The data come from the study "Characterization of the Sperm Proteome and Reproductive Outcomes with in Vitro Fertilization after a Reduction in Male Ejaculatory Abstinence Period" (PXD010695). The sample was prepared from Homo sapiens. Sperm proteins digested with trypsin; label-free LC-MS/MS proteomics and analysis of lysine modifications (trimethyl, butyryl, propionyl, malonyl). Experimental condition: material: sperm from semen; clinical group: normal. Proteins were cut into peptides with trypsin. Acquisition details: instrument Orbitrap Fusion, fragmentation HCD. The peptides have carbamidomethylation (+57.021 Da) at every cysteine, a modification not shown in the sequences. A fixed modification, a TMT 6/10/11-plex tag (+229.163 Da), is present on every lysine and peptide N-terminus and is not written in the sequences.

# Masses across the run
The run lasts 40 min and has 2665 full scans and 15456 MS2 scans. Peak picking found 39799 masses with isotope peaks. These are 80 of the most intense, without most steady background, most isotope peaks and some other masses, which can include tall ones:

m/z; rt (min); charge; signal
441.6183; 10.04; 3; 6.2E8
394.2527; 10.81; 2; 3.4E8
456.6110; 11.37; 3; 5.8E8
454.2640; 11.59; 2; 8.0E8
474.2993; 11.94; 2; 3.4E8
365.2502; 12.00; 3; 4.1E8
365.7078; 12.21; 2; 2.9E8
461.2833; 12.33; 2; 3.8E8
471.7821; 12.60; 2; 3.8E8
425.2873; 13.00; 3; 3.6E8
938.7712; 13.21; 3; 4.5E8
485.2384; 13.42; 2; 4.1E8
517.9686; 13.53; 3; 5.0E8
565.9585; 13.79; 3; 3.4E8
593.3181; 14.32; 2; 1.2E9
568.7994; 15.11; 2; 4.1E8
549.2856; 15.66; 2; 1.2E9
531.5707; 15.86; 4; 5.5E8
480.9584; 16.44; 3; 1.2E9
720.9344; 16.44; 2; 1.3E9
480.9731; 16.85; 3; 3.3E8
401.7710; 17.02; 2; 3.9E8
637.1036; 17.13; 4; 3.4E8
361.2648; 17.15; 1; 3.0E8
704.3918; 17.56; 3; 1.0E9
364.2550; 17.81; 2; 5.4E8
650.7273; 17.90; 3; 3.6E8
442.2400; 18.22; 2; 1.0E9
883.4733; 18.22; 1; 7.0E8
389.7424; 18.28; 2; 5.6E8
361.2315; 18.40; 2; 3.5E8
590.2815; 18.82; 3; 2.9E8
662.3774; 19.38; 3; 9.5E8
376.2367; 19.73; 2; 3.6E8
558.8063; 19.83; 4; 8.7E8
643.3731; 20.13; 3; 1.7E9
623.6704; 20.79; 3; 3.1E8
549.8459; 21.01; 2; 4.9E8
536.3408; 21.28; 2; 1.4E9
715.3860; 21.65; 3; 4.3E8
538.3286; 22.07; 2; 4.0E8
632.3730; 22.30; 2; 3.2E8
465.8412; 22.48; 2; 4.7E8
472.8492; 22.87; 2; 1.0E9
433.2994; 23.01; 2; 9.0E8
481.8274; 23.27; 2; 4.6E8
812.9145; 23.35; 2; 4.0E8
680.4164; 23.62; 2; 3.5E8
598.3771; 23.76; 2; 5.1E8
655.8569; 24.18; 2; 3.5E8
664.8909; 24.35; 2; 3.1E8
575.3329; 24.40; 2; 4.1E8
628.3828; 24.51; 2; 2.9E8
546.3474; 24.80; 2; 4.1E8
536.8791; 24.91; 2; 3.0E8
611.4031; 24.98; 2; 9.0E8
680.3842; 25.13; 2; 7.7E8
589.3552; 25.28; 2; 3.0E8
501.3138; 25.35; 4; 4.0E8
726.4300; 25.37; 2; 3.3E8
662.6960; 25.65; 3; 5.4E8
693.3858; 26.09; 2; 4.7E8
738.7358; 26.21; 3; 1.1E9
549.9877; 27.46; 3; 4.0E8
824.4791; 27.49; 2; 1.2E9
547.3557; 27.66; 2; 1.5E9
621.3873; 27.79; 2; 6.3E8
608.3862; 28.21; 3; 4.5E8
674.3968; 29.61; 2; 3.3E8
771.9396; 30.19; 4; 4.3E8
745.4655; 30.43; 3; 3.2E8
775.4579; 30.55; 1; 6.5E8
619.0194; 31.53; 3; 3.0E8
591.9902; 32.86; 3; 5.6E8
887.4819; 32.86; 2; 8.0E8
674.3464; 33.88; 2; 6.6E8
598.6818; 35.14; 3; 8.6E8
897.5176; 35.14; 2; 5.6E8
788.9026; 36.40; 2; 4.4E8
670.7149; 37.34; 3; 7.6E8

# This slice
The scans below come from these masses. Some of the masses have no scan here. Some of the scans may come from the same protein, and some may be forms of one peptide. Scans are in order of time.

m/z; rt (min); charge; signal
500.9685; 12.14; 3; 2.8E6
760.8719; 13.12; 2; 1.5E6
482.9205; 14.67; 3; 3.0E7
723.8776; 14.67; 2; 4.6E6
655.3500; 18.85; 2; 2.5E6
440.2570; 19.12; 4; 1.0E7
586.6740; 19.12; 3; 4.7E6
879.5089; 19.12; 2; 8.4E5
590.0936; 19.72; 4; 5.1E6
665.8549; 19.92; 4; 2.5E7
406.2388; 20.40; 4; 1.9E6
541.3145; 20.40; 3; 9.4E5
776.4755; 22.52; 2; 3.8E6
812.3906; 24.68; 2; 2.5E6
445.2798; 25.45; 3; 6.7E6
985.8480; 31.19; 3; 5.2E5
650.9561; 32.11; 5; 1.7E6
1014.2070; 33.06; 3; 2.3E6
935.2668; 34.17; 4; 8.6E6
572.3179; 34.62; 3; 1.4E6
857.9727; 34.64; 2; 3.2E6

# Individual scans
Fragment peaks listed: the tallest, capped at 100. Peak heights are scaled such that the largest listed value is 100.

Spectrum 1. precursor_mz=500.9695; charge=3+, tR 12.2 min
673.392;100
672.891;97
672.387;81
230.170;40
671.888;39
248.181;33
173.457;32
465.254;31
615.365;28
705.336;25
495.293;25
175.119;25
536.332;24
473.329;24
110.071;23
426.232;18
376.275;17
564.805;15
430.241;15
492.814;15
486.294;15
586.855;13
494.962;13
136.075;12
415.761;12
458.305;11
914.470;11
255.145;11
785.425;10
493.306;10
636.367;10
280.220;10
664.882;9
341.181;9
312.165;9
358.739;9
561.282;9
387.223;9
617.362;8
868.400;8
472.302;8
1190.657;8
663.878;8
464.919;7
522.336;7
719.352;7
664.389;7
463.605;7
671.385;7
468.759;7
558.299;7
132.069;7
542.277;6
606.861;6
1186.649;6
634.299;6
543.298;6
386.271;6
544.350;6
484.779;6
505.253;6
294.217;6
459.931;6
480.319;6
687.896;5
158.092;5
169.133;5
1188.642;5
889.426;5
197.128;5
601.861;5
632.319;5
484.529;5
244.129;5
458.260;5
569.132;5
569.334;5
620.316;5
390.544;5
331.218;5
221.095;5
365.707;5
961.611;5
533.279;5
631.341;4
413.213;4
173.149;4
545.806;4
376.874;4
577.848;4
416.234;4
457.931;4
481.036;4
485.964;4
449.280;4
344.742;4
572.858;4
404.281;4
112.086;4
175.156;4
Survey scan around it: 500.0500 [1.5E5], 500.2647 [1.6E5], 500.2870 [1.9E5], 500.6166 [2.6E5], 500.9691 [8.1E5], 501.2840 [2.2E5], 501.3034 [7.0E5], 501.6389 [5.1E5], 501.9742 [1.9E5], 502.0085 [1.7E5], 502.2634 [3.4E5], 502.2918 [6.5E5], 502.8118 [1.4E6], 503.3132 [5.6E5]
Candidates, best first:
1. KENIQTGPR, 0.99
Peaks accounted for: [(112.086, "imm R-NH3"), (158.092, "y1-NH3"), (175.119, "y1"), (230.170, "whole tag"), (255.145, "y2-NH3"), (294.217, "b1^2"), (312.165, "y3-NH3"), (358.739, "b2^2"), (413.213, "y4-NH3"), (415.761, "b3^2"), (430.241, "y4"), (472.302, "b4^2"), (494.962, "precursor-H2O^3"), (495.293, "precursor-NH3^3"), (536.332, "b5^2"), (558.299, "y5"), (577.848, "b6-H2O^2"), (586.855, "b6^2"), (615.365, "b7^2"), (671.385, "y6"), (785.425, "y7"), (914.470, "y8")]

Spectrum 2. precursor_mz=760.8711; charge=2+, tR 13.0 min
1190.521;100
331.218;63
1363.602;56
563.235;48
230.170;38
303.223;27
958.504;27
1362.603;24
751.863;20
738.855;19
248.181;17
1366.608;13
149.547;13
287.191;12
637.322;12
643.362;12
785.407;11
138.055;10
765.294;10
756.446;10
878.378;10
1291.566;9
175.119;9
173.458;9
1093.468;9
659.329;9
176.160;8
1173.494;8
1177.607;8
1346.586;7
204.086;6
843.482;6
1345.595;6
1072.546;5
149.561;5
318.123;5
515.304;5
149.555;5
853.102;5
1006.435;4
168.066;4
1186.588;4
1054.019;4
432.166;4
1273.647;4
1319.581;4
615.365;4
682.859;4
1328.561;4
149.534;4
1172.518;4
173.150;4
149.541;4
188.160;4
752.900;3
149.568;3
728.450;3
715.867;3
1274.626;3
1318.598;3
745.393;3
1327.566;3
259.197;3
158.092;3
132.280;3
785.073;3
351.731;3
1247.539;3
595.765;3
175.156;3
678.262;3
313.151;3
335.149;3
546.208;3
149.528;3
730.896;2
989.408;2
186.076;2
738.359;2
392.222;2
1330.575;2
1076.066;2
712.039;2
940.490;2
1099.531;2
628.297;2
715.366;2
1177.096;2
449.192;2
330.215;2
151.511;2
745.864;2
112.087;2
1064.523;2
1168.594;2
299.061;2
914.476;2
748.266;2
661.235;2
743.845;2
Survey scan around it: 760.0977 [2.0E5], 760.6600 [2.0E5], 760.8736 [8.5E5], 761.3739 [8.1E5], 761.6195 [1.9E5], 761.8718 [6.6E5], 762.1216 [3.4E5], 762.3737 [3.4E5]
Candidates, best first:
1. TPSQLSDNNCR, 0.99
Peaks accounted for: [(112.087, "imm R-NH3"), (158.092, "y1-NH3"), (175.119, "y1"), (230.170, "whole tag"), (303.223, "a1"), (313.151, "PSQ internal"), (318.123, "y2-NH3"), (331.218, "b1"), (335.149, "y2"), (432.166, "y3-NH3"), (449.192, "y3"), (515.304, "b3"), (546.208, "y4-NH3"), (563.235, "y4"), (595.765, "y10^2"), (615.365, "a4"), (628.297, "PSQLSD internal"), (643.362, "b4"), (661.235, "y5-NH3"), (678.262, "y5"), (728.450, "a5"), (748.266, "y6-NH3"), (751.863, "precursor-H2O^2"), (756.446, "b5"), (765.294, "y6"), (843.482, "b6"), (878.378, "y7"), (940.490, "b7-H2O"), (958.504, "b7"), (989.408, "y8-NH3"), (1006.435, "y8"), (1072.546, "b8"), (1093.468, "y9"), (1172.518, "y10-H2O"), (1173.494, "y10-NH3"), (1186.588, "b9"), (1190.521, "y10")]

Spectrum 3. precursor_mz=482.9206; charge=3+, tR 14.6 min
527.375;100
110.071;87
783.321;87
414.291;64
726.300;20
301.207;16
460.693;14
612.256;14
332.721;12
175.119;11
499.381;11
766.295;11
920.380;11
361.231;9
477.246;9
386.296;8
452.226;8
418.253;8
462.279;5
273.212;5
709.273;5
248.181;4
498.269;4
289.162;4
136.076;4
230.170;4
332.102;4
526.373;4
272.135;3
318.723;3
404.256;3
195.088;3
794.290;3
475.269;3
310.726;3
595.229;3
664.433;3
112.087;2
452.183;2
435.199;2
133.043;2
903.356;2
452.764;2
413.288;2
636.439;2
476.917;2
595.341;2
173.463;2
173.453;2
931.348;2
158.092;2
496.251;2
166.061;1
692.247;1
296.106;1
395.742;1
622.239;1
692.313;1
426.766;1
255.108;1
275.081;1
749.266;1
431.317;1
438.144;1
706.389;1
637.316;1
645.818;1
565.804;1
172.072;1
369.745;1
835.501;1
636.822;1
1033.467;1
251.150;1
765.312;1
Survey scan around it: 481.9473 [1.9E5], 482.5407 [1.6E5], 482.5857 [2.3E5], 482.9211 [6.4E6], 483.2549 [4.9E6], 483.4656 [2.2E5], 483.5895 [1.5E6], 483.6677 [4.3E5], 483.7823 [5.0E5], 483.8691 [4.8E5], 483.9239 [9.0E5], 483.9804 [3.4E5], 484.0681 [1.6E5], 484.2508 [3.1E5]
Candidates, best first:
1. ALLHGNCYNR, 0.99
Peaks accounted for: [(110.071, "imm H"), (112.087, "imm R-NH3"), (133.043, "imm C(cam)"), (136.076, "imm Y"), (158.092, "y1-NH3"), (172.072, "GN internal"), (175.119, "y1"), (195.088, "HG internal"), (230.170, "whole tag"), (251.150, "LH internal"), (272.135, "y2-NH3"), (273.212, "a1"), (275.081, "NC internal"), (289.162, "y2"), (301.207, "b1"), (332.102, "GNC internal"), (332.721, "b4^2"), (361.231, "b5^2"), (386.296, "a2"), (414.291, "b2"), (418.253, "b6^2"), (435.199, "y3-NH3"), (438.144, "NCY internal"), (452.183, "y7-NH3^2"), (452.226, "y3"), (460.693, "y7^2"), (476.917, "precursor-H2O^3"), (477.246, "precursor-NH3^3"), (498.269, "b7^2"), (499.381, "a3"), (527.375, "b3"), (595.229, "y4-NH3"), (612.256, "y4"), (636.439, "a4"), (636.822, "b9^2"), (664.433, "b4"), (709.273, "y5-NH3"), (726.300, "y5"), (766.295, "y6-NH3"), (783.321, "y6"), (835.501, "b6"), (903.356, "y7-NH3"), (920.380, "y7"), (1033.467, "y8")]

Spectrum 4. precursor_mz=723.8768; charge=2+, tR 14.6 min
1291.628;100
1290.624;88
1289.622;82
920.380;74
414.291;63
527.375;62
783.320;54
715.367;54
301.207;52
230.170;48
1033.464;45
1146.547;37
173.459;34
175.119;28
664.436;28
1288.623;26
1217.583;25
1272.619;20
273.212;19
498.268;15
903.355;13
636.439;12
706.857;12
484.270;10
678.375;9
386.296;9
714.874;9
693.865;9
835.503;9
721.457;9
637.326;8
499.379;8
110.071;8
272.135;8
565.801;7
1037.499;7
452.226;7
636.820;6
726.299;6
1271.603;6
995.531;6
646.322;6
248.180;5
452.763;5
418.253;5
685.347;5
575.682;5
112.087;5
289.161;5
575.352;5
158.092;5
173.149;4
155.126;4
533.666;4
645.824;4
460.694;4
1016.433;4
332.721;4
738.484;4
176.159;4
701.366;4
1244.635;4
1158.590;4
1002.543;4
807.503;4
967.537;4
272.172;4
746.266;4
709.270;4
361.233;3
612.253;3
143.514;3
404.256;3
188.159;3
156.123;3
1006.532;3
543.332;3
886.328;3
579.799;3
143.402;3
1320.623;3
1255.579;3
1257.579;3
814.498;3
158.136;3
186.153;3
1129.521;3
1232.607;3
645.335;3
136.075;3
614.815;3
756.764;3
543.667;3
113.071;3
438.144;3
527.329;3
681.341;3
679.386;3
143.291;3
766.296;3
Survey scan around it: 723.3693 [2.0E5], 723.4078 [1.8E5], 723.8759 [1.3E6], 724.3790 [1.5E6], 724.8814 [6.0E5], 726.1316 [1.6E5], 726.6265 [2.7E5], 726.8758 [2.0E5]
The same neutral mass as scan 3, in a different charge state and at about the same time. The peaks in common include that scan's y2, y3, y4, y5, y6, y7, y7^2 and y8.
Candidates, best first:
1. ALLHGNCYNR, 0.99
Peaks accounted for: [(110.071, "imm H"), (112.087, "imm R-NH3"), (136.075, "imm Y"), (158.092, "y1-NH3"), (175.119, "y1"), (230.170, "whole tag"), (272.135, "y2-NH3"), (273.212, "a1"), (289.161, "y2"), (301.207, "b1"), (361.233, "b5^2"), (386.296, "a2"), (414.291, "b2"), (418.253, "b6^2"), (438.144, "NCY internal"), (452.226, "y3"), (460.694, "y7^2"), (498.268, "b7^2"), (499.379, "a3"), (527.375, "b3"), (579.799, "b8^2"), (612.253, "y4"), (636.439, "a4"), (636.820, "b9^2"), (637.326, "b9^2 M+1"), (664.436, "b4"), (709.270, "y5-NH3"), (714.874, "precursor-H2O^2"), (715.367, "precursor-NH3^2"), (721.457, "b5"), (726.299, "y5"), (766.296, "y6-NH3"), (783.320, "y6"), (807.503, "a6"), (835.503, "b6"), (903.355, "y7-NH3"), (920.380, "y7"), (967.537, "a7"), (995.531, "b7"), (1016.433, "y8-NH3"), (1033.464, "y8"), (1129.521, "y9-NH3"), (1146.547, "y9"), (1158.590, "b8")]

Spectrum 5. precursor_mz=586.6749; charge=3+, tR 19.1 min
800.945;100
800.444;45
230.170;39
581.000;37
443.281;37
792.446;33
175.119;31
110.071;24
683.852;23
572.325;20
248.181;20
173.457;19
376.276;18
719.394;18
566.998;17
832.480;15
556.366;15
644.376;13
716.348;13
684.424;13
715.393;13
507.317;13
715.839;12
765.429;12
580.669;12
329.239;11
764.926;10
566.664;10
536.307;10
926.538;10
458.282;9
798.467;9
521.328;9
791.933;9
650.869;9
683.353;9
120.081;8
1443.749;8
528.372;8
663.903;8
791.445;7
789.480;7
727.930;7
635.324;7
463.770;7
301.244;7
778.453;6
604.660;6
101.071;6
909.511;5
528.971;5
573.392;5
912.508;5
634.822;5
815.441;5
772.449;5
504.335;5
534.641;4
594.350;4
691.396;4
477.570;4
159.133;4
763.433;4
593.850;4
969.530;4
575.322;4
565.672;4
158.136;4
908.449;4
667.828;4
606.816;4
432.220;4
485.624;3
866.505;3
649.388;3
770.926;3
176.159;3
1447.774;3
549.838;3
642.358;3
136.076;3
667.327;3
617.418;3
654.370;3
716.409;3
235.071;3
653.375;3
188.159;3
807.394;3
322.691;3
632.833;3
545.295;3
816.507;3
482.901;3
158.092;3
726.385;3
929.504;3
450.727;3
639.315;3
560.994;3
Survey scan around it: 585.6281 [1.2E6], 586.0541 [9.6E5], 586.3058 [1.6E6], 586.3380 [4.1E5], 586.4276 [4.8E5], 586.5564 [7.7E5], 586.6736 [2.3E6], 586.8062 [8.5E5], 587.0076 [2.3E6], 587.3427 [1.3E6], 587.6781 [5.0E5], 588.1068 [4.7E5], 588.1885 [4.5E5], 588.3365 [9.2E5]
Candidates, best first:
1. VENFIHKQER, 0.99
Peaks accounted for: [(101.071, "imm Q"), (110.071, "imm H"), (120.081, "imm F"), (158.092, "y1-NH3"), (175.119, "y1"), (230.170, "whole tag"), (301.244, "a1"), (329.239, "b1"), (432.220, "y3"), (458.282, "b2"), (463.770, "y5^2"), (572.325, "b3"), (580.669, "precursor-H2O^3"), (581.000, "precursor-NH3^3"), (593.850, "y7^2"), (594.350, "y7^2 M+1"), (642.358, "y8-NH3^2"), (650.869, "y8^2"), (663.903, "b7^2"), (691.396, "a4"), (715.393, "y9^2"), (719.394, "b4"), (727.930, "b8^2"), (772.449, "y4-NH3"), (789.480, "y4"), (792.446, "b9^2"), (832.480, "b5"), (909.511, "y5-NH3"), (926.538, "y5"), (969.530, "b6")]

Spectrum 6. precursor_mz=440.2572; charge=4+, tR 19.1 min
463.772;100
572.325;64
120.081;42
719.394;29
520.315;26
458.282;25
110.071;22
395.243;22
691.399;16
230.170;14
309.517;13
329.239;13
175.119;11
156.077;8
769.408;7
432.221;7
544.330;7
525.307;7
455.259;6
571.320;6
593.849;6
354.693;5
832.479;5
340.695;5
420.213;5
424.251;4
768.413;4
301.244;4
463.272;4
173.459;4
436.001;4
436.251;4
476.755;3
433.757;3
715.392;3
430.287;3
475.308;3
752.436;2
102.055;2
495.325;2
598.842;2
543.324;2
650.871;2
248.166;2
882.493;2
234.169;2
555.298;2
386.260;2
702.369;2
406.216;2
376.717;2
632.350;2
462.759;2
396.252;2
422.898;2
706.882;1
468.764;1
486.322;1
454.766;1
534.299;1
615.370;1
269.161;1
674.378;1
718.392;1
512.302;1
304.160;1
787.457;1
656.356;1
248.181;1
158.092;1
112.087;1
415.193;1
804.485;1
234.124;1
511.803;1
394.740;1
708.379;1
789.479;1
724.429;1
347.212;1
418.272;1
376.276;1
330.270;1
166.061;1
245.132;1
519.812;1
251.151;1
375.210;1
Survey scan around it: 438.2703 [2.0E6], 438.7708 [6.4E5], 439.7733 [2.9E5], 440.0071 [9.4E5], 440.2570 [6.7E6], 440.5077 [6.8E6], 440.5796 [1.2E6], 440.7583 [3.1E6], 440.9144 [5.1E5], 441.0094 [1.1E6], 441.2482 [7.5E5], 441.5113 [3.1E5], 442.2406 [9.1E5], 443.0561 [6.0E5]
The same neutral mass as scan 5, at another charge and at about the same time. Recurring here: that scan's b5, y1, y3, y4, y5^2, y7^2, y8^2 and y9^2.
Candidates, best first:
1. VENFIHKQER, 0.99
Peaks accounted for: [(102.055, "imm E"), (110.071, "imm H"), (112.087, "imm R-NH3"), (120.081, "imm F"), (158.092, "y1-NH3"), (175.119, "y1"), (230.170, "whole tag"), (251.151, "IH internal"), (301.244, "a1"), (304.160, "y2"), (309.517, "y5^3"), (329.239, "b1"), (347.212, "y6^3"), (395.243, "y4^2"), (415.193, "y3-NH3"), (430.287, "a2"), (432.221, "y3"), (436.001, "precursor-NH3^4"), (436.251, "precursor-NH3^4 M+1"), (454.766, "y5-H2O^2"), (455.259, "y5-NH3^2"), (458.282, "b2"), (463.772, "y5^2"), (476.755, "b6-NH3^2"), (486.322, "KQ internal"), (495.325, "HK internal"), (511.803, "y6-NH3^2"), (512.302, "y6-NH3^2 M+1"), (520.315, "y6^2"), (544.330, "a3"), (555.298, "b3-NH3"), (572.325, "b3"), (593.849, "y7^2"), (615.370, "KQE internal"), (650.871, "y8^2"), (691.399, "a4"), (702.369, "b4-NH3"), (706.882, "y9-NH3^2"), (715.392, "y9^2"), (719.394, "b4"), (789.479, "y4"), (804.485, "a5"), (832.479, "b5")]

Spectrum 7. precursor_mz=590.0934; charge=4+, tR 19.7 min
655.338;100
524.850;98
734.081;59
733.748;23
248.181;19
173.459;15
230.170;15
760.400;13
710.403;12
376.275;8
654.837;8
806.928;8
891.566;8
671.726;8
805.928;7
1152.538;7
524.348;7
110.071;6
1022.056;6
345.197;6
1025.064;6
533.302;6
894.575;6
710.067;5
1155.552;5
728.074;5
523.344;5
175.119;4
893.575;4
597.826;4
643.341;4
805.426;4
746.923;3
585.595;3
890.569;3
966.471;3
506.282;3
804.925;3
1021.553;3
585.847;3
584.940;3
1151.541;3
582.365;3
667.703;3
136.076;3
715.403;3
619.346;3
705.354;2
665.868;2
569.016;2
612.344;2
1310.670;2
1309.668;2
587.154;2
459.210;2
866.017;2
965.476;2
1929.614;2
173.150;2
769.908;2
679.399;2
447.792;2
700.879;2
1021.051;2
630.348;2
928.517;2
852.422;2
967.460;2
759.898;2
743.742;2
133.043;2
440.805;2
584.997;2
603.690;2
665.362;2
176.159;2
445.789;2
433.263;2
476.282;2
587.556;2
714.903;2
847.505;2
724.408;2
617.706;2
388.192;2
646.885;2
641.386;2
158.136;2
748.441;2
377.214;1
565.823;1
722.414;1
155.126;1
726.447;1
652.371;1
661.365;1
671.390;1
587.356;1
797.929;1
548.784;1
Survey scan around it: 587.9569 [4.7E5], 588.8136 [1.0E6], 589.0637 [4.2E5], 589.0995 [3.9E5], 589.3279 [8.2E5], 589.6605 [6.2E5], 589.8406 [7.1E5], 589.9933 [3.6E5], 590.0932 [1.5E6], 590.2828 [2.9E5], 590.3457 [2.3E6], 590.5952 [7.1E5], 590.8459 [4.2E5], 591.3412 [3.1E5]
Candidates, best first:
1. DYKAEEDPAKFK, 0.99
Peaks accounted for: [(136.076, "imm Y"), (230.170, "whole tag"), (345.197, "b1"), (376.275, "y1"), (433.263, "b3^2"), (440.805, "y3^2"), (523.344, "y2"), (524.850, "y5^2"), (533.302, "b5^2"), (582.365, "y6^2"), (585.595, "precursor-H2O^4"), (585.847, "precursor-H2O^4 M+1"), (597.826, "b6^2"), (612.344, "b10^3"), (641.386, "DPAK internal"), (646.885, "y7^2"), (655.338, "b7^2"), (661.365, "b11^3"), (671.726, "y11^3"), (746.923, "y9^2"), (847.505, "b3-H2O"), (1309.668, "b7"), (1310.670, "b7 M+1")]

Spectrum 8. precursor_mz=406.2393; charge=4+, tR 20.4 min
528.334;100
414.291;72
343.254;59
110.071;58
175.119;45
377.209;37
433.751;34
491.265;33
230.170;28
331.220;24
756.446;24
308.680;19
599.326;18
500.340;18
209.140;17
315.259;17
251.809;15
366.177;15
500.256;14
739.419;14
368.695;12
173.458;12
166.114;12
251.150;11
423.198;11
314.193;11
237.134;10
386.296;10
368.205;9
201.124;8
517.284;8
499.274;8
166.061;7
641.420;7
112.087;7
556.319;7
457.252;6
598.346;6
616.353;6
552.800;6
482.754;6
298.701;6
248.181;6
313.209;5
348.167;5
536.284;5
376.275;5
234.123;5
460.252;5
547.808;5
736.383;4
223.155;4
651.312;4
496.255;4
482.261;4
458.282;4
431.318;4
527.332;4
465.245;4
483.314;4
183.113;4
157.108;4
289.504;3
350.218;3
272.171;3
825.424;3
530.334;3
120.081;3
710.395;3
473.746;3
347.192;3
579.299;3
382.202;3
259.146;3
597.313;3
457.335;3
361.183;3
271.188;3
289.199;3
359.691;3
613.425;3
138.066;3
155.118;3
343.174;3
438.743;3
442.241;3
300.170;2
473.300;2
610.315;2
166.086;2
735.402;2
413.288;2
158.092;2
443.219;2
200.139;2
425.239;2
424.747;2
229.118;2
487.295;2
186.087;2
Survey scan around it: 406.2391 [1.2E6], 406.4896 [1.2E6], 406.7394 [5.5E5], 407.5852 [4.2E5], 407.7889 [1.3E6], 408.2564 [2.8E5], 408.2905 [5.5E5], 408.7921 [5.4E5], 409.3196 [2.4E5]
Candidates, best first:
1. LANIDIHVADRR, 0.99
Peaks accounted for: [(110.071, "imm H"), (112.087, "imm R-NH3"), (157.108, "y1-H2O"), (158.092, "y1-NH3"), (166.114, "y2^2"), (175.119, "y1"), (186.087, "AN internal"), (201.124, "ID-CO internal"), (209.140, "HV-CO internal"), (223.155, "IH-CO internal"), (229.118, "ID internal"), (230.170, "whole tag"), (237.134, "HV internal"), (251.150, "IH internal"), (251.809, "y6^3"), (259.146, "y4^2"), (289.504, "y7^3"), (300.170, "y5-NH3^2"), (308.680, "y5^2"), (313.209, "y2-H2O"), (314.193, "y2-NH3"), (315.259, "a1"), (331.220, "y2"), (343.174, "ADR internal"), (343.254, "b1"), (350.218, "IHV internal"), (366.177, "DIH internal"), (368.205, "y6-H2O^2"), (368.695, "y6-NH3^2"), (377.209, "y6^2"), (386.296, "a2"), (414.291, "b2"), (423.198, "HVAD internal"), (424.747, "y7-H2O^2"), (425.239, "y7-NH3^2"), (433.751, "y7^2"), (442.241, "VADR internal"), (465.245, "DIHV internal"), (482.261, "y8-H2O^2"), (482.754, "y8-NH3^2"), (491.265, "y8^2"), (499.274, "y4-H2O"), (500.256, "y4-NH3"), (500.340, "a3"), (517.284, "y4"), (528.334, "b3"), (547.808, "y9^2"), (598.346, "y5-H2O"), (599.326, "y5-NH3"), (613.425, "a4"), (616.353, "y5"), (641.420, "b4"), (735.402, "y6-H2O"), (736.383, "y6-NH3"), (739.419, "b5-NH3"), (756.446, "b5")]

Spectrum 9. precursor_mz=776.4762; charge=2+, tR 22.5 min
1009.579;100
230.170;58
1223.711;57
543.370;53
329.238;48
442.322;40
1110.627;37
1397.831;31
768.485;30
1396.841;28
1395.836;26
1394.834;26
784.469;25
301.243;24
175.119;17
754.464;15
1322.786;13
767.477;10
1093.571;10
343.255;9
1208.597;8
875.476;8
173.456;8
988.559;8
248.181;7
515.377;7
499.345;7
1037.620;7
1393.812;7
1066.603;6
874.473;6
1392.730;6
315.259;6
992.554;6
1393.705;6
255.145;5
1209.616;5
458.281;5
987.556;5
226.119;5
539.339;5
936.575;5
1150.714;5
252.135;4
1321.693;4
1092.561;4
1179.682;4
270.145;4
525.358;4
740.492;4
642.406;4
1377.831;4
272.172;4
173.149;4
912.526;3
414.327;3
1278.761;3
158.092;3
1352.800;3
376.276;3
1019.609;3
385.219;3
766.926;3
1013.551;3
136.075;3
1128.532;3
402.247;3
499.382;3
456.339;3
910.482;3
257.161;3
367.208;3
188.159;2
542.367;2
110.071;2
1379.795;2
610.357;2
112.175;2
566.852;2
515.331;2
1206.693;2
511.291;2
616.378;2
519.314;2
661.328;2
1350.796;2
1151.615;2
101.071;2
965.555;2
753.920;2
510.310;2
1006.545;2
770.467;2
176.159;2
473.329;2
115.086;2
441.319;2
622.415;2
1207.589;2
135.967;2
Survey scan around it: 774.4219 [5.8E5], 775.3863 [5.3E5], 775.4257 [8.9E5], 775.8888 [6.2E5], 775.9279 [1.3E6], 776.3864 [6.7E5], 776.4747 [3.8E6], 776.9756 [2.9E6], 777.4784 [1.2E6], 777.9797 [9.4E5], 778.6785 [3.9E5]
Candidates, best first:
1. VLTPQPATIQVR, 0.99
Peaks accounted for: [(101.071, "imm Q"), (158.092, "y1-NH3"), (175.119, "y1"), (226.119, "PQ internal"), (230.170, "whole tag"), (252.135, "PAT-H2O internal"), (257.161, "y2-NH3"), (270.145, "PAT internal"), (301.243, "a1"), (329.238, "b1"), (385.219, "y3-NH3"), (402.247, "y3"), (414.327, "a2"), (442.322, "b2"), (511.291, "PATIQ internal"), (515.331, "y4"), (515.377, "a3"), (525.358, "b3-H2O"), (543.370, "b3"), (610.357, "PATIQV internal"), (616.378, "y5"), (622.415, "b4-H2O"), (740.492, "a5"), (767.477, "precursor-H2O^2"), (768.485, "b5"), (784.469, "y7"), (912.526, "y8"), (936.575, "b7"), (992.554, "y9-NH3"), (1009.579, "y9"), (1019.609, "b8-H2O"), (1037.620, "b8"), (1110.627, "y10"), (1150.714, "b9"), (1206.693, "y11-NH3"), (1223.711, "y11"), (1278.761, "b10"), (1377.831, "b11")]

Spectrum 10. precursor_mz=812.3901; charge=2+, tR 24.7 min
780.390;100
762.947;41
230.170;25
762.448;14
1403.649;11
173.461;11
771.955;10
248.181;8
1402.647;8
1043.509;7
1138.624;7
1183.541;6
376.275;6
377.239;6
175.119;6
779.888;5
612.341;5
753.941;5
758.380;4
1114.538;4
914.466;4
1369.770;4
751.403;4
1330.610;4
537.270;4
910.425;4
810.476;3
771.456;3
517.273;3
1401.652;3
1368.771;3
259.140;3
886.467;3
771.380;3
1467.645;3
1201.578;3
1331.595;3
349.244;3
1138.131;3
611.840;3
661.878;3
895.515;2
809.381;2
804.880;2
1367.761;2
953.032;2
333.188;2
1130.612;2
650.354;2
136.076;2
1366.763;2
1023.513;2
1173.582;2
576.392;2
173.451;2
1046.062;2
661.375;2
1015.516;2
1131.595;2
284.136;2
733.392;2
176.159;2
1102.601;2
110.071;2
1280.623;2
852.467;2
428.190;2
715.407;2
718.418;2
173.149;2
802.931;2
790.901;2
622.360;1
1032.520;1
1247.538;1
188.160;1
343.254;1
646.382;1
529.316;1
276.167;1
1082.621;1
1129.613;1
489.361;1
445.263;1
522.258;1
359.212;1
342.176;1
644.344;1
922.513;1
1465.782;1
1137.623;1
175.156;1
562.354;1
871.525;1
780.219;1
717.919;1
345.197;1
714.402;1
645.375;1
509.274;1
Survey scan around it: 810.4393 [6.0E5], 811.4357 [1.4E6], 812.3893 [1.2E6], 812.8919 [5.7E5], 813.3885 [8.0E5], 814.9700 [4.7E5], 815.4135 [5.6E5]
Candidates, best first:
1. FCLTYEASM(+15.99)TR, 0.90
Peaks accounted for: [(136.076, "imm Y"), (175.119, "y1"), (230.170, "whole tag"), (259.140, "y2-NH3"), (276.167, "y2"), (349.244, "a1"), (377.239, "b1"), (428.190, "y7-H2O^2"), (509.274, "a2"), (517.273, "y5-CH4SO"), (537.270, "b2"), (622.360, "a3"), (650.354, "b3"), (733.392, "b4-H2O"), (751.403, "b4"), (780.390, "precursor-CH4SO^2"), (809.381, "y7-CH4SO"), (886.467, "a5"), (910.425, "y8-CH4SO"), (914.466, "b5"), (1015.516, "a6"), (1023.513, "y9-CH4SO"), (1043.509, "b6"), (1114.538, "b7"), (1173.582, "a8"), (1183.541, "y10-CH4SO"), (1201.578, "b8"), (1247.538, "y10"), (1330.610, "b9-H2O")]

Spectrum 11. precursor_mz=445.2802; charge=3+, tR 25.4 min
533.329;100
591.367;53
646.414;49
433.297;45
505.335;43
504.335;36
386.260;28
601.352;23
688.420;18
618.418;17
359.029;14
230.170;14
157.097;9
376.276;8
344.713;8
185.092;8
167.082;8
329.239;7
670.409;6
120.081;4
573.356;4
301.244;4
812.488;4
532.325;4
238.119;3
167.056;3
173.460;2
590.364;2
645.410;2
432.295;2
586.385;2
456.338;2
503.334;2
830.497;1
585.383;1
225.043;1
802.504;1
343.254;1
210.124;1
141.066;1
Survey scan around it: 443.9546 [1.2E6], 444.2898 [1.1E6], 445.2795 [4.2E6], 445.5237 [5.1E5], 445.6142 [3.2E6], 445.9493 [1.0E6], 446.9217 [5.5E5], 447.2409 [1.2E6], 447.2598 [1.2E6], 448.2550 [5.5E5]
Candidates, best first:
1. VGFLPSAGK, 0.99
Peaks accounted for: [(120.081, "imm F"), (157.097, "PS-CO internal"), (167.082, "PS-H2O internal"), (185.092, "PS internal"), (230.170, "whole tag"), (301.244, "a1"), (329.239, "b1"), (344.713, "y5^2"), (376.276, "y1"), (386.260, "b2"), (433.297, "y2"), (504.335, "y3"), (505.335, "a3"), (533.329, "b3"), (573.356, "y4-H2O"), (591.367, "y4"), (618.418, "a4"), (646.414, "b4"), (670.409, "y5-H2O"), (688.420, "y5"), (802.504, "a6"), (812.488, "b6-H2O"), (830.497, "b6")]

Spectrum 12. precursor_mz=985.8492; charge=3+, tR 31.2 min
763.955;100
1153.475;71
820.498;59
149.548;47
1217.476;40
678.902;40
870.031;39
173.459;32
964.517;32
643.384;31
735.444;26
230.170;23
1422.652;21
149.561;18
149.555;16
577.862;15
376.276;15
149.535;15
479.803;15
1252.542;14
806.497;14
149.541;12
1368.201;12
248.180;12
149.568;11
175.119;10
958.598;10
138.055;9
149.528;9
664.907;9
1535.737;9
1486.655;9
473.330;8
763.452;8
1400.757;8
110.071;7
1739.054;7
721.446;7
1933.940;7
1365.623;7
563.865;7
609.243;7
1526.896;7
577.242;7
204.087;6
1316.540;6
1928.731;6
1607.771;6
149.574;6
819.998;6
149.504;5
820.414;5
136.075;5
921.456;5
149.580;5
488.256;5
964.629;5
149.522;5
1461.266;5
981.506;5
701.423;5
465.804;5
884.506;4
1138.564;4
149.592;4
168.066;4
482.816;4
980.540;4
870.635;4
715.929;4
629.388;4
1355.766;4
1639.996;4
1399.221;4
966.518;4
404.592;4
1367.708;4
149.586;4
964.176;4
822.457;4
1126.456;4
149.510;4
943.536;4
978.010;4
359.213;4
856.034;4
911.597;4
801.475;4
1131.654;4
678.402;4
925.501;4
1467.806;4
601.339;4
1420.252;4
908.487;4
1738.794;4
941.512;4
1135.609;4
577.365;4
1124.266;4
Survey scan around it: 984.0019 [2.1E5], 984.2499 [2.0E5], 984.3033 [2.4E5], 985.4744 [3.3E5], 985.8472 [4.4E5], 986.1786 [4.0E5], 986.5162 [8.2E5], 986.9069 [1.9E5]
Candidates, best first:
1. EEIKPVMALGIVPM(+15.99)CSYQMER, 0.50
2. EEIKPVMALGIVPMCSYQM(+15.99)ER, 0.45
The fragments leave the site open.
Peaks accounted for under the best match: [(136.075, "imm Y"), (175.119, "y1"), (230.170, "whole tag"), (359.213, "b1"), (479.803, "b4^2"), (488.256, "b2"), (577.242, "y9-CH4SO^2"), (577.862, "b6^2"), (601.339, "b3"), (609.243, "y9^2"), (643.384, "b7^2"), (678.902, "b8^2"), (735.444, "b9^2"), (763.955, "b10^2"), (820.498, "b11^2"), (870.031, "b12^2"), (958.598, "b4"), (964.517, "precursor-CH4SO^3"), (1153.475, "y9-CH4SO"), (1217.476, "y9"), (1252.542, "y10-CH4SO"), (1316.540, "y10"), (1365.623, "y11-CH4SO"), (1422.652, "y12-CH4SO"), (1486.655, "y12"), (1526.896, "b10"), (1535.737, "y13-CH4SO"), (1639.996, "b11"), (1739.054, "b12"), (1933.940, "y17-CH4SO")]

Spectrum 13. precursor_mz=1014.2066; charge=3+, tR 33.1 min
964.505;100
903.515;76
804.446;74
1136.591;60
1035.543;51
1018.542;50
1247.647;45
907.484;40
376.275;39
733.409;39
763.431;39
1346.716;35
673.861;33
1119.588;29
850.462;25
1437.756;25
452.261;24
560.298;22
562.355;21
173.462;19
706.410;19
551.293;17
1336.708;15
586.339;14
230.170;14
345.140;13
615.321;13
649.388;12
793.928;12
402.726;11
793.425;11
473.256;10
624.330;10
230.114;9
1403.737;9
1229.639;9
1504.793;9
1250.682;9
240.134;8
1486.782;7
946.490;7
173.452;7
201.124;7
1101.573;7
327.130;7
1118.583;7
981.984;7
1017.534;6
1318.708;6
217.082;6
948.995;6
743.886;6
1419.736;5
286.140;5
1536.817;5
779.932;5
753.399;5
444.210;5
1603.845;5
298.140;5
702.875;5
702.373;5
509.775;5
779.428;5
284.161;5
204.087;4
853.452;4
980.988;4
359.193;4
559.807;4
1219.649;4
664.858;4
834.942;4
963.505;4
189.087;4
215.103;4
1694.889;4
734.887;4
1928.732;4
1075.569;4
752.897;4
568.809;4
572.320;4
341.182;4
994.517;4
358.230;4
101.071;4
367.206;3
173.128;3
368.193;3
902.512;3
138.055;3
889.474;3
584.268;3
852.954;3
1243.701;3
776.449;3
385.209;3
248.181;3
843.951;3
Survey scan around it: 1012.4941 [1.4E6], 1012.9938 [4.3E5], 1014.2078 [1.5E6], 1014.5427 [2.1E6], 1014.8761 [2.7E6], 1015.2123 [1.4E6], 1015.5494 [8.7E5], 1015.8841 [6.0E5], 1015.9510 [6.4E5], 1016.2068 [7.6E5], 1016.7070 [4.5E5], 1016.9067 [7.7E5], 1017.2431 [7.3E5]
Candidates, best first:
1. QDLFAVDTQVGTVTSLTAGGSGGSWK, 0.99
Peaks accounted for: [(101.071, "imm Q"), (173.128, "TV-CO internal"), (189.087, "TS internal"), (201.124, "TV internal"), (215.103, "VD internal"), (217.082, "DT internal"), (230.114, "TQ internal"), (230.170, "whole tag"), (286.140, "AVD internal"), (327.130, "DTQ-H2O internal"), (345.140, "DTQ internal"), (358.230, "b1"), (359.193, "GTVT internal"), (376.275, "y1"), (444.210, "VDTQ internal"), (473.256, "b2"), (562.355, "y2"), (586.339, "b3"), (649.388, "y3"), (706.410, "y4"), (733.409, "b4"), (763.431, "y5"), (776.449, "a5"), (804.446, "b5"), (850.462, "y6"), (889.474, "y7-H2O"), (903.515, "b6"), (907.484, "y7"), (946.490, "y8-H2O"), (964.505, "y8"), (1017.534, "y9-H2O"), (1018.542, "b7"), (1035.543, "y9"), (1101.573, "b8-H2O"), (1118.583, "y10-H2O"), (1119.588, "b8"), (1136.591, "y10"), (1219.649, "a9"), (1229.639, "b9-H2O"), (1247.647, "b9"), (1318.708, "y12-H2O"), (1336.708, "y12"), (1346.716, "b10"), (1403.737, "b11"), (1419.736, "y13-H2O"), (1437.756, "y13"), (1486.782, "b12-H2O"), (1504.793, "b12"), (1536.817, "y14"), (1603.845, "b13"), (1694.889, "y16")]

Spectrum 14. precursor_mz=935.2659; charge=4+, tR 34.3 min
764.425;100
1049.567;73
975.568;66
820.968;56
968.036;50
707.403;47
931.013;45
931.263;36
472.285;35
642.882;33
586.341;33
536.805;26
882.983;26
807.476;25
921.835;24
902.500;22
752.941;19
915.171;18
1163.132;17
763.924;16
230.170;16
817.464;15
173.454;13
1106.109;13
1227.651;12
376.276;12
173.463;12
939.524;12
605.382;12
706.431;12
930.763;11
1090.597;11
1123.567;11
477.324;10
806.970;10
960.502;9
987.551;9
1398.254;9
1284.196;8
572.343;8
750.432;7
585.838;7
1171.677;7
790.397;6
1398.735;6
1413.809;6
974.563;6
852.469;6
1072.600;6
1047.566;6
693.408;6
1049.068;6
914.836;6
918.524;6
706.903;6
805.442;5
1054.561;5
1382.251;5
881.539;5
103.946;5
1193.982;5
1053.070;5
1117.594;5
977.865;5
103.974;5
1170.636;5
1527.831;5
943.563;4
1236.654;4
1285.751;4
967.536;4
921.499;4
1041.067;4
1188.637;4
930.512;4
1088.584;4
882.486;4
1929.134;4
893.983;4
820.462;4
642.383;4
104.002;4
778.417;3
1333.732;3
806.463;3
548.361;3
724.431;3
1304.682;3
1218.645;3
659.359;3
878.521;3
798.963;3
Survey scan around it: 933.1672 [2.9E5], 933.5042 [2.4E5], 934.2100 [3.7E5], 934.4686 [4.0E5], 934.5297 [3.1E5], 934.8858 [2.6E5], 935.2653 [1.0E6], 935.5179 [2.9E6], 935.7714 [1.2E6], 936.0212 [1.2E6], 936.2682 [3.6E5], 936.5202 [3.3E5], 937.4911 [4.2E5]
Candidates, best first:
1. GKSPDEVLENIYGLMEGKDPATTGATK, 0.99
Peaks accounted for: [(230.170, "whole tag"), (376.276, "y1"), (472.285, "b5^2"), (477.324, "y2"), (536.805, "b6^2"), (548.361, "y3"), (586.341, "b7^2"), (605.382, "y4"), (642.882, "b8^2"), (659.359, "EGKD internal"), (706.431, "y5"), (707.403, "b9^2"), (724.431, "y10^2"), (752.941, "y11^2"), (764.425, "b10^2"), (807.476, "y6"), (817.464, "y12^2"), (820.968, "b11^2"), (878.521, "y7"), (882.983, "y13^2"), (893.983, "b12-NH3^2"), (902.500, "b12^2"), (921.835, "b19^3"), (930.512, "y14-H2O^2"), (930.763, "precursor-H2O^4"), (931.013, "b13^2"), (939.524, "y14^2"), (943.563, "b5"), (968.036, "y15^2"), (975.568, "y8"), (977.865, "b21^3"), (987.551, "b14^2"), (1049.567, "y16^2"), (1053.070, "b15^2"), (1072.600, "b6"), (1090.597, "y9"), (1106.109, "y17^2"), (1117.594, "b16^2"), (1163.132, "y18^2"), (1171.677, "b7"), (1218.645, "y19-H2O^2"), (1227.651, "y19^2"), (1284.196, "y20^2"), (1333.732, "y21^2"), (1382.251, "b19^2"), (1398.254, "y22^2"), (1413.809, "b9"), (1527.831, "b10")]

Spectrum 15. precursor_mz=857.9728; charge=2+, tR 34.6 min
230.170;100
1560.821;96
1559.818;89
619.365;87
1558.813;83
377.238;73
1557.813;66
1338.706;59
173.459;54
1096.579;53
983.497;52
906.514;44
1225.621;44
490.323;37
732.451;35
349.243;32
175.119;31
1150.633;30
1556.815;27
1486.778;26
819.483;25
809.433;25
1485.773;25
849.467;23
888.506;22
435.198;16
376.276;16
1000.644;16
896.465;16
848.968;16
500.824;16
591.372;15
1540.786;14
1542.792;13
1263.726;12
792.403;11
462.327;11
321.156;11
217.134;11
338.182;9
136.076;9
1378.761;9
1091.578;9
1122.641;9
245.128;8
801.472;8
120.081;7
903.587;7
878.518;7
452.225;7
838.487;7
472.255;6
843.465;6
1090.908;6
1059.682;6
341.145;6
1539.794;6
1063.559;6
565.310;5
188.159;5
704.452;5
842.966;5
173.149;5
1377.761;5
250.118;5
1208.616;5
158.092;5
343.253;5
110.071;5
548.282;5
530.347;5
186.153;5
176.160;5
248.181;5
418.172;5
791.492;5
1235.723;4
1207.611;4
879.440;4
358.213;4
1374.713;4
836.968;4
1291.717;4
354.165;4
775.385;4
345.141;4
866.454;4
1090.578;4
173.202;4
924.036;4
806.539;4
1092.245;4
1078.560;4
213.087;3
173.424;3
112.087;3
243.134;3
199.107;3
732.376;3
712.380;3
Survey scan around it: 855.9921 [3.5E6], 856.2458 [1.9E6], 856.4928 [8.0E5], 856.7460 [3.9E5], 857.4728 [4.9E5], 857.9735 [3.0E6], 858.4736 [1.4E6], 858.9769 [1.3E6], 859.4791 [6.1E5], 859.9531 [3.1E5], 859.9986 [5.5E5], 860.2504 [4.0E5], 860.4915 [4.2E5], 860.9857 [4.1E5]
Candidates, best first:
1. FLEISSPFLNYR, 0.99
Peaks accounted for: [(112.087, "imm R-NH3"), (120.081, "imm F"), (136.076, "imm Y"), (158.092, "y1-NH3"), (175.119, "y1"), (217.134, "PF-CO internal"), (230.170, "whole tag"), (243.134, "LE internal"), (245.128, "PF internal"), (321.156, "y2-NH3"), (338.182, "y2"), (349.243, "a1"), (358.213, "PFL internal"), (377.238, "b1"), (435.198, "y3-NH3"), (452.225, "y3"), (462.327, "a2"), (472.255, "PFLN internal"), (490.323, "b2"), (548.282, "y4-NH3"), (565.310, "y4"), (591.372, "a3"), (619.365, "b3"), (704.452, "a4"), (712.380, "y5"), (732.451, "b4"), (791.492, "a5"), (792.403, "y6-NH3"), (801.472, "b5-H2O"), (809.433, "y6"), (819.483, "b5"), (848.968, "precursor-H2O^2"), (849.467, "precursor-NH3^2"), (878.518, "a6"), (879.440, "y7-NH3"), (888.506, "b6-H2O"), (896.465, "y7"), (906.514, "b6"), (983.497, "y8"), (1078.560, "y9-H2O"), (1096.579, "y9"), (1122.641, "a8"), (1150.633, "b8"), (1207.611, "y10-H2O"), (1208.616, "y10-H2O M+1"), (1225.621, "y10"), (1235.723, "a9"), (1263.726, "b9"), (1338.706, "y11"), (1377.761, "b10")]

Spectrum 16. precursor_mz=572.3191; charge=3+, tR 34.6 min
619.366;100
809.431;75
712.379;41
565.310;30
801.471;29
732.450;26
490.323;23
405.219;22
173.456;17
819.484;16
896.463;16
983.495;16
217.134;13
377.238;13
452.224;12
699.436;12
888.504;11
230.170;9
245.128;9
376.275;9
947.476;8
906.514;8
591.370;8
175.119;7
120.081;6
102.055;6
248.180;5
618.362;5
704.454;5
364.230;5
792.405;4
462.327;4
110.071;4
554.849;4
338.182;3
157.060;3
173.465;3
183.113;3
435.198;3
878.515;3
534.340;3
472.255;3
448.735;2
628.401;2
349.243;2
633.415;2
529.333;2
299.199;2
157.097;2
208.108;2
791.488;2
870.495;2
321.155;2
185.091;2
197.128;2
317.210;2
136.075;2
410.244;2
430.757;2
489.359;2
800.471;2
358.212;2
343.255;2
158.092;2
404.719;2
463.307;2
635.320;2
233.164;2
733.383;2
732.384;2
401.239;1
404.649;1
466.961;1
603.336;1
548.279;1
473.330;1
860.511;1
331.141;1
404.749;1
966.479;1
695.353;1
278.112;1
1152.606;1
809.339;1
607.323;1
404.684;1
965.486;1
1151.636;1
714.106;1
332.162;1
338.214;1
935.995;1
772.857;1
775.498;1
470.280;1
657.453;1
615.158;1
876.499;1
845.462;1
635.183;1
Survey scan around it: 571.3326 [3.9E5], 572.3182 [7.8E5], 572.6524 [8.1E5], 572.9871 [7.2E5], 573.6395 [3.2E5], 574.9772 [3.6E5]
The same neutral mass as scan 15, at another charge and at about the same time. Recurring here: scan 15's y1, y2, y3, y4, y5, y6, y7 and y8.
Candidates, best first:
1. FLEISSPFLNYR, 0.99
Peaks accounted for: [(102.055, "imm E"), (120.081, "imm F"), (136.075, "imm Y"), (157.097, "SP-CO internal"), (158.092, "y1-NH3"), (175.119, "y1"), (185.091, "SP internal"), (217.134, "PF-CO internal"), (230.170, "whole tag"), (245.128, "PF internal"), (278.112, "NY internal"), (321.155, "y2-NH3"), (332.162, "SPF internal"), (338.182, "y2"), (349.243, "a1"), (358.212, "PFL internal"), (377.238, "b1"), (405.219, "y6^2"), (435.198, "y3-NH3"), (448.735, "y7^2"), (452.224, "y3"), (462.327, "a2"), (472.255, "PFLN internal"), (490.323, "b2"), (548.279, "y4-NH3"), (565.310, "y4"), (591.370, "a3"), (619.366, "b3"), (635.320, "PFLNY internal"), (695.353, "y5-NH3"), (704.454, "a4"), (712.379, "y5"), (732.450, "b4"), (791.488, "a5"), (792.405, "y6-NH3"), (801.471, "b5-H2O"), (809.431, "y6"), (819.484, "b5"), (878.515, "a6"), (888.504, "b6-H2O"), (896.463, "y7"), (906.514, "b6"), (965.486, "y8-H2O"), (983.495, "y8")]

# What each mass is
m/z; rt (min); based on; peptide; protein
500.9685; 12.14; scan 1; KENIQTGPR; ADGB
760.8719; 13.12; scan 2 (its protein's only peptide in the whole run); TPSQLSDNNCR; VPS26B (rests on one peptide)
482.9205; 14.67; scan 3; ALLHGNCYNR; CPT1B
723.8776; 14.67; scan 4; ALLHGNCYNR; CPT1B
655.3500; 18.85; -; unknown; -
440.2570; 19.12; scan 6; VENFIHKQER; PITPNA
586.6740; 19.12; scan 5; VENFIHKQER; PITPNA
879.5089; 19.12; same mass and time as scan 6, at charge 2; VENFIHKQER; PITPNA
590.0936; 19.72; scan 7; DYKAEEDPAKFK; PITPNA
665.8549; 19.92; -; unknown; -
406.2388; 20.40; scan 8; LANIDIHVADRR; ADGB
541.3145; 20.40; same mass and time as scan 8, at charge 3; LANIDIHVADRR; ADGB
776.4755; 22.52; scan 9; VLTPQPATIQVR; ADGB
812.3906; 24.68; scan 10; FCLTYEASM(+15.99)TR; CPT1B (or a close relative)
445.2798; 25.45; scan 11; VGFLPSAGK; APEH
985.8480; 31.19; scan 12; EEIKPVMALGIVPM(+15.99)CSYQMER (site uncertain); CPT1B
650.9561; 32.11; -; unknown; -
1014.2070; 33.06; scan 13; QDLFAVDTQVGTVTSLTAGGSGGSWK; APEH
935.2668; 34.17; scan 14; GKSPDEVLENIYGLMEGKDPATTGATK; TPPP2
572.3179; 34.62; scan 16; FLEISSPFLNYR; ADGB
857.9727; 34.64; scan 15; FLEISSPFLNYR; ADGB

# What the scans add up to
- Scans 1, 8, 9, 15 and 16: 4 peptides of Androglobin (ADGB, Q8N7X0). These scans cover residues 247-258, 505-516, 1127-1138 and 1509-1517 of its 1667 residues.
- Scans 3, 4, 10 and 12: 3 peptides of Carnitine O-palmitoyltransferase 1, muscle isoform (CPT1B, Q92523). These scans cover residues 291-311, 442-451 and 585-595 of its 772 residues. 1 of the peptides could also come from a close relative.
- Scans 5, 6 and 7: 2 peptides of Phosphatidylinositol transfer protein alpha isoform (PITPNA, Q00169). These scans cover residues 153-164 and 209-218 of its 270 residues.
- Scans 11 and 13: 2 peptides of Acylamino-acid-releasing enzyme (APEH, P13798). These scans cover residues 386-411 and 435-443 of its 732 residues.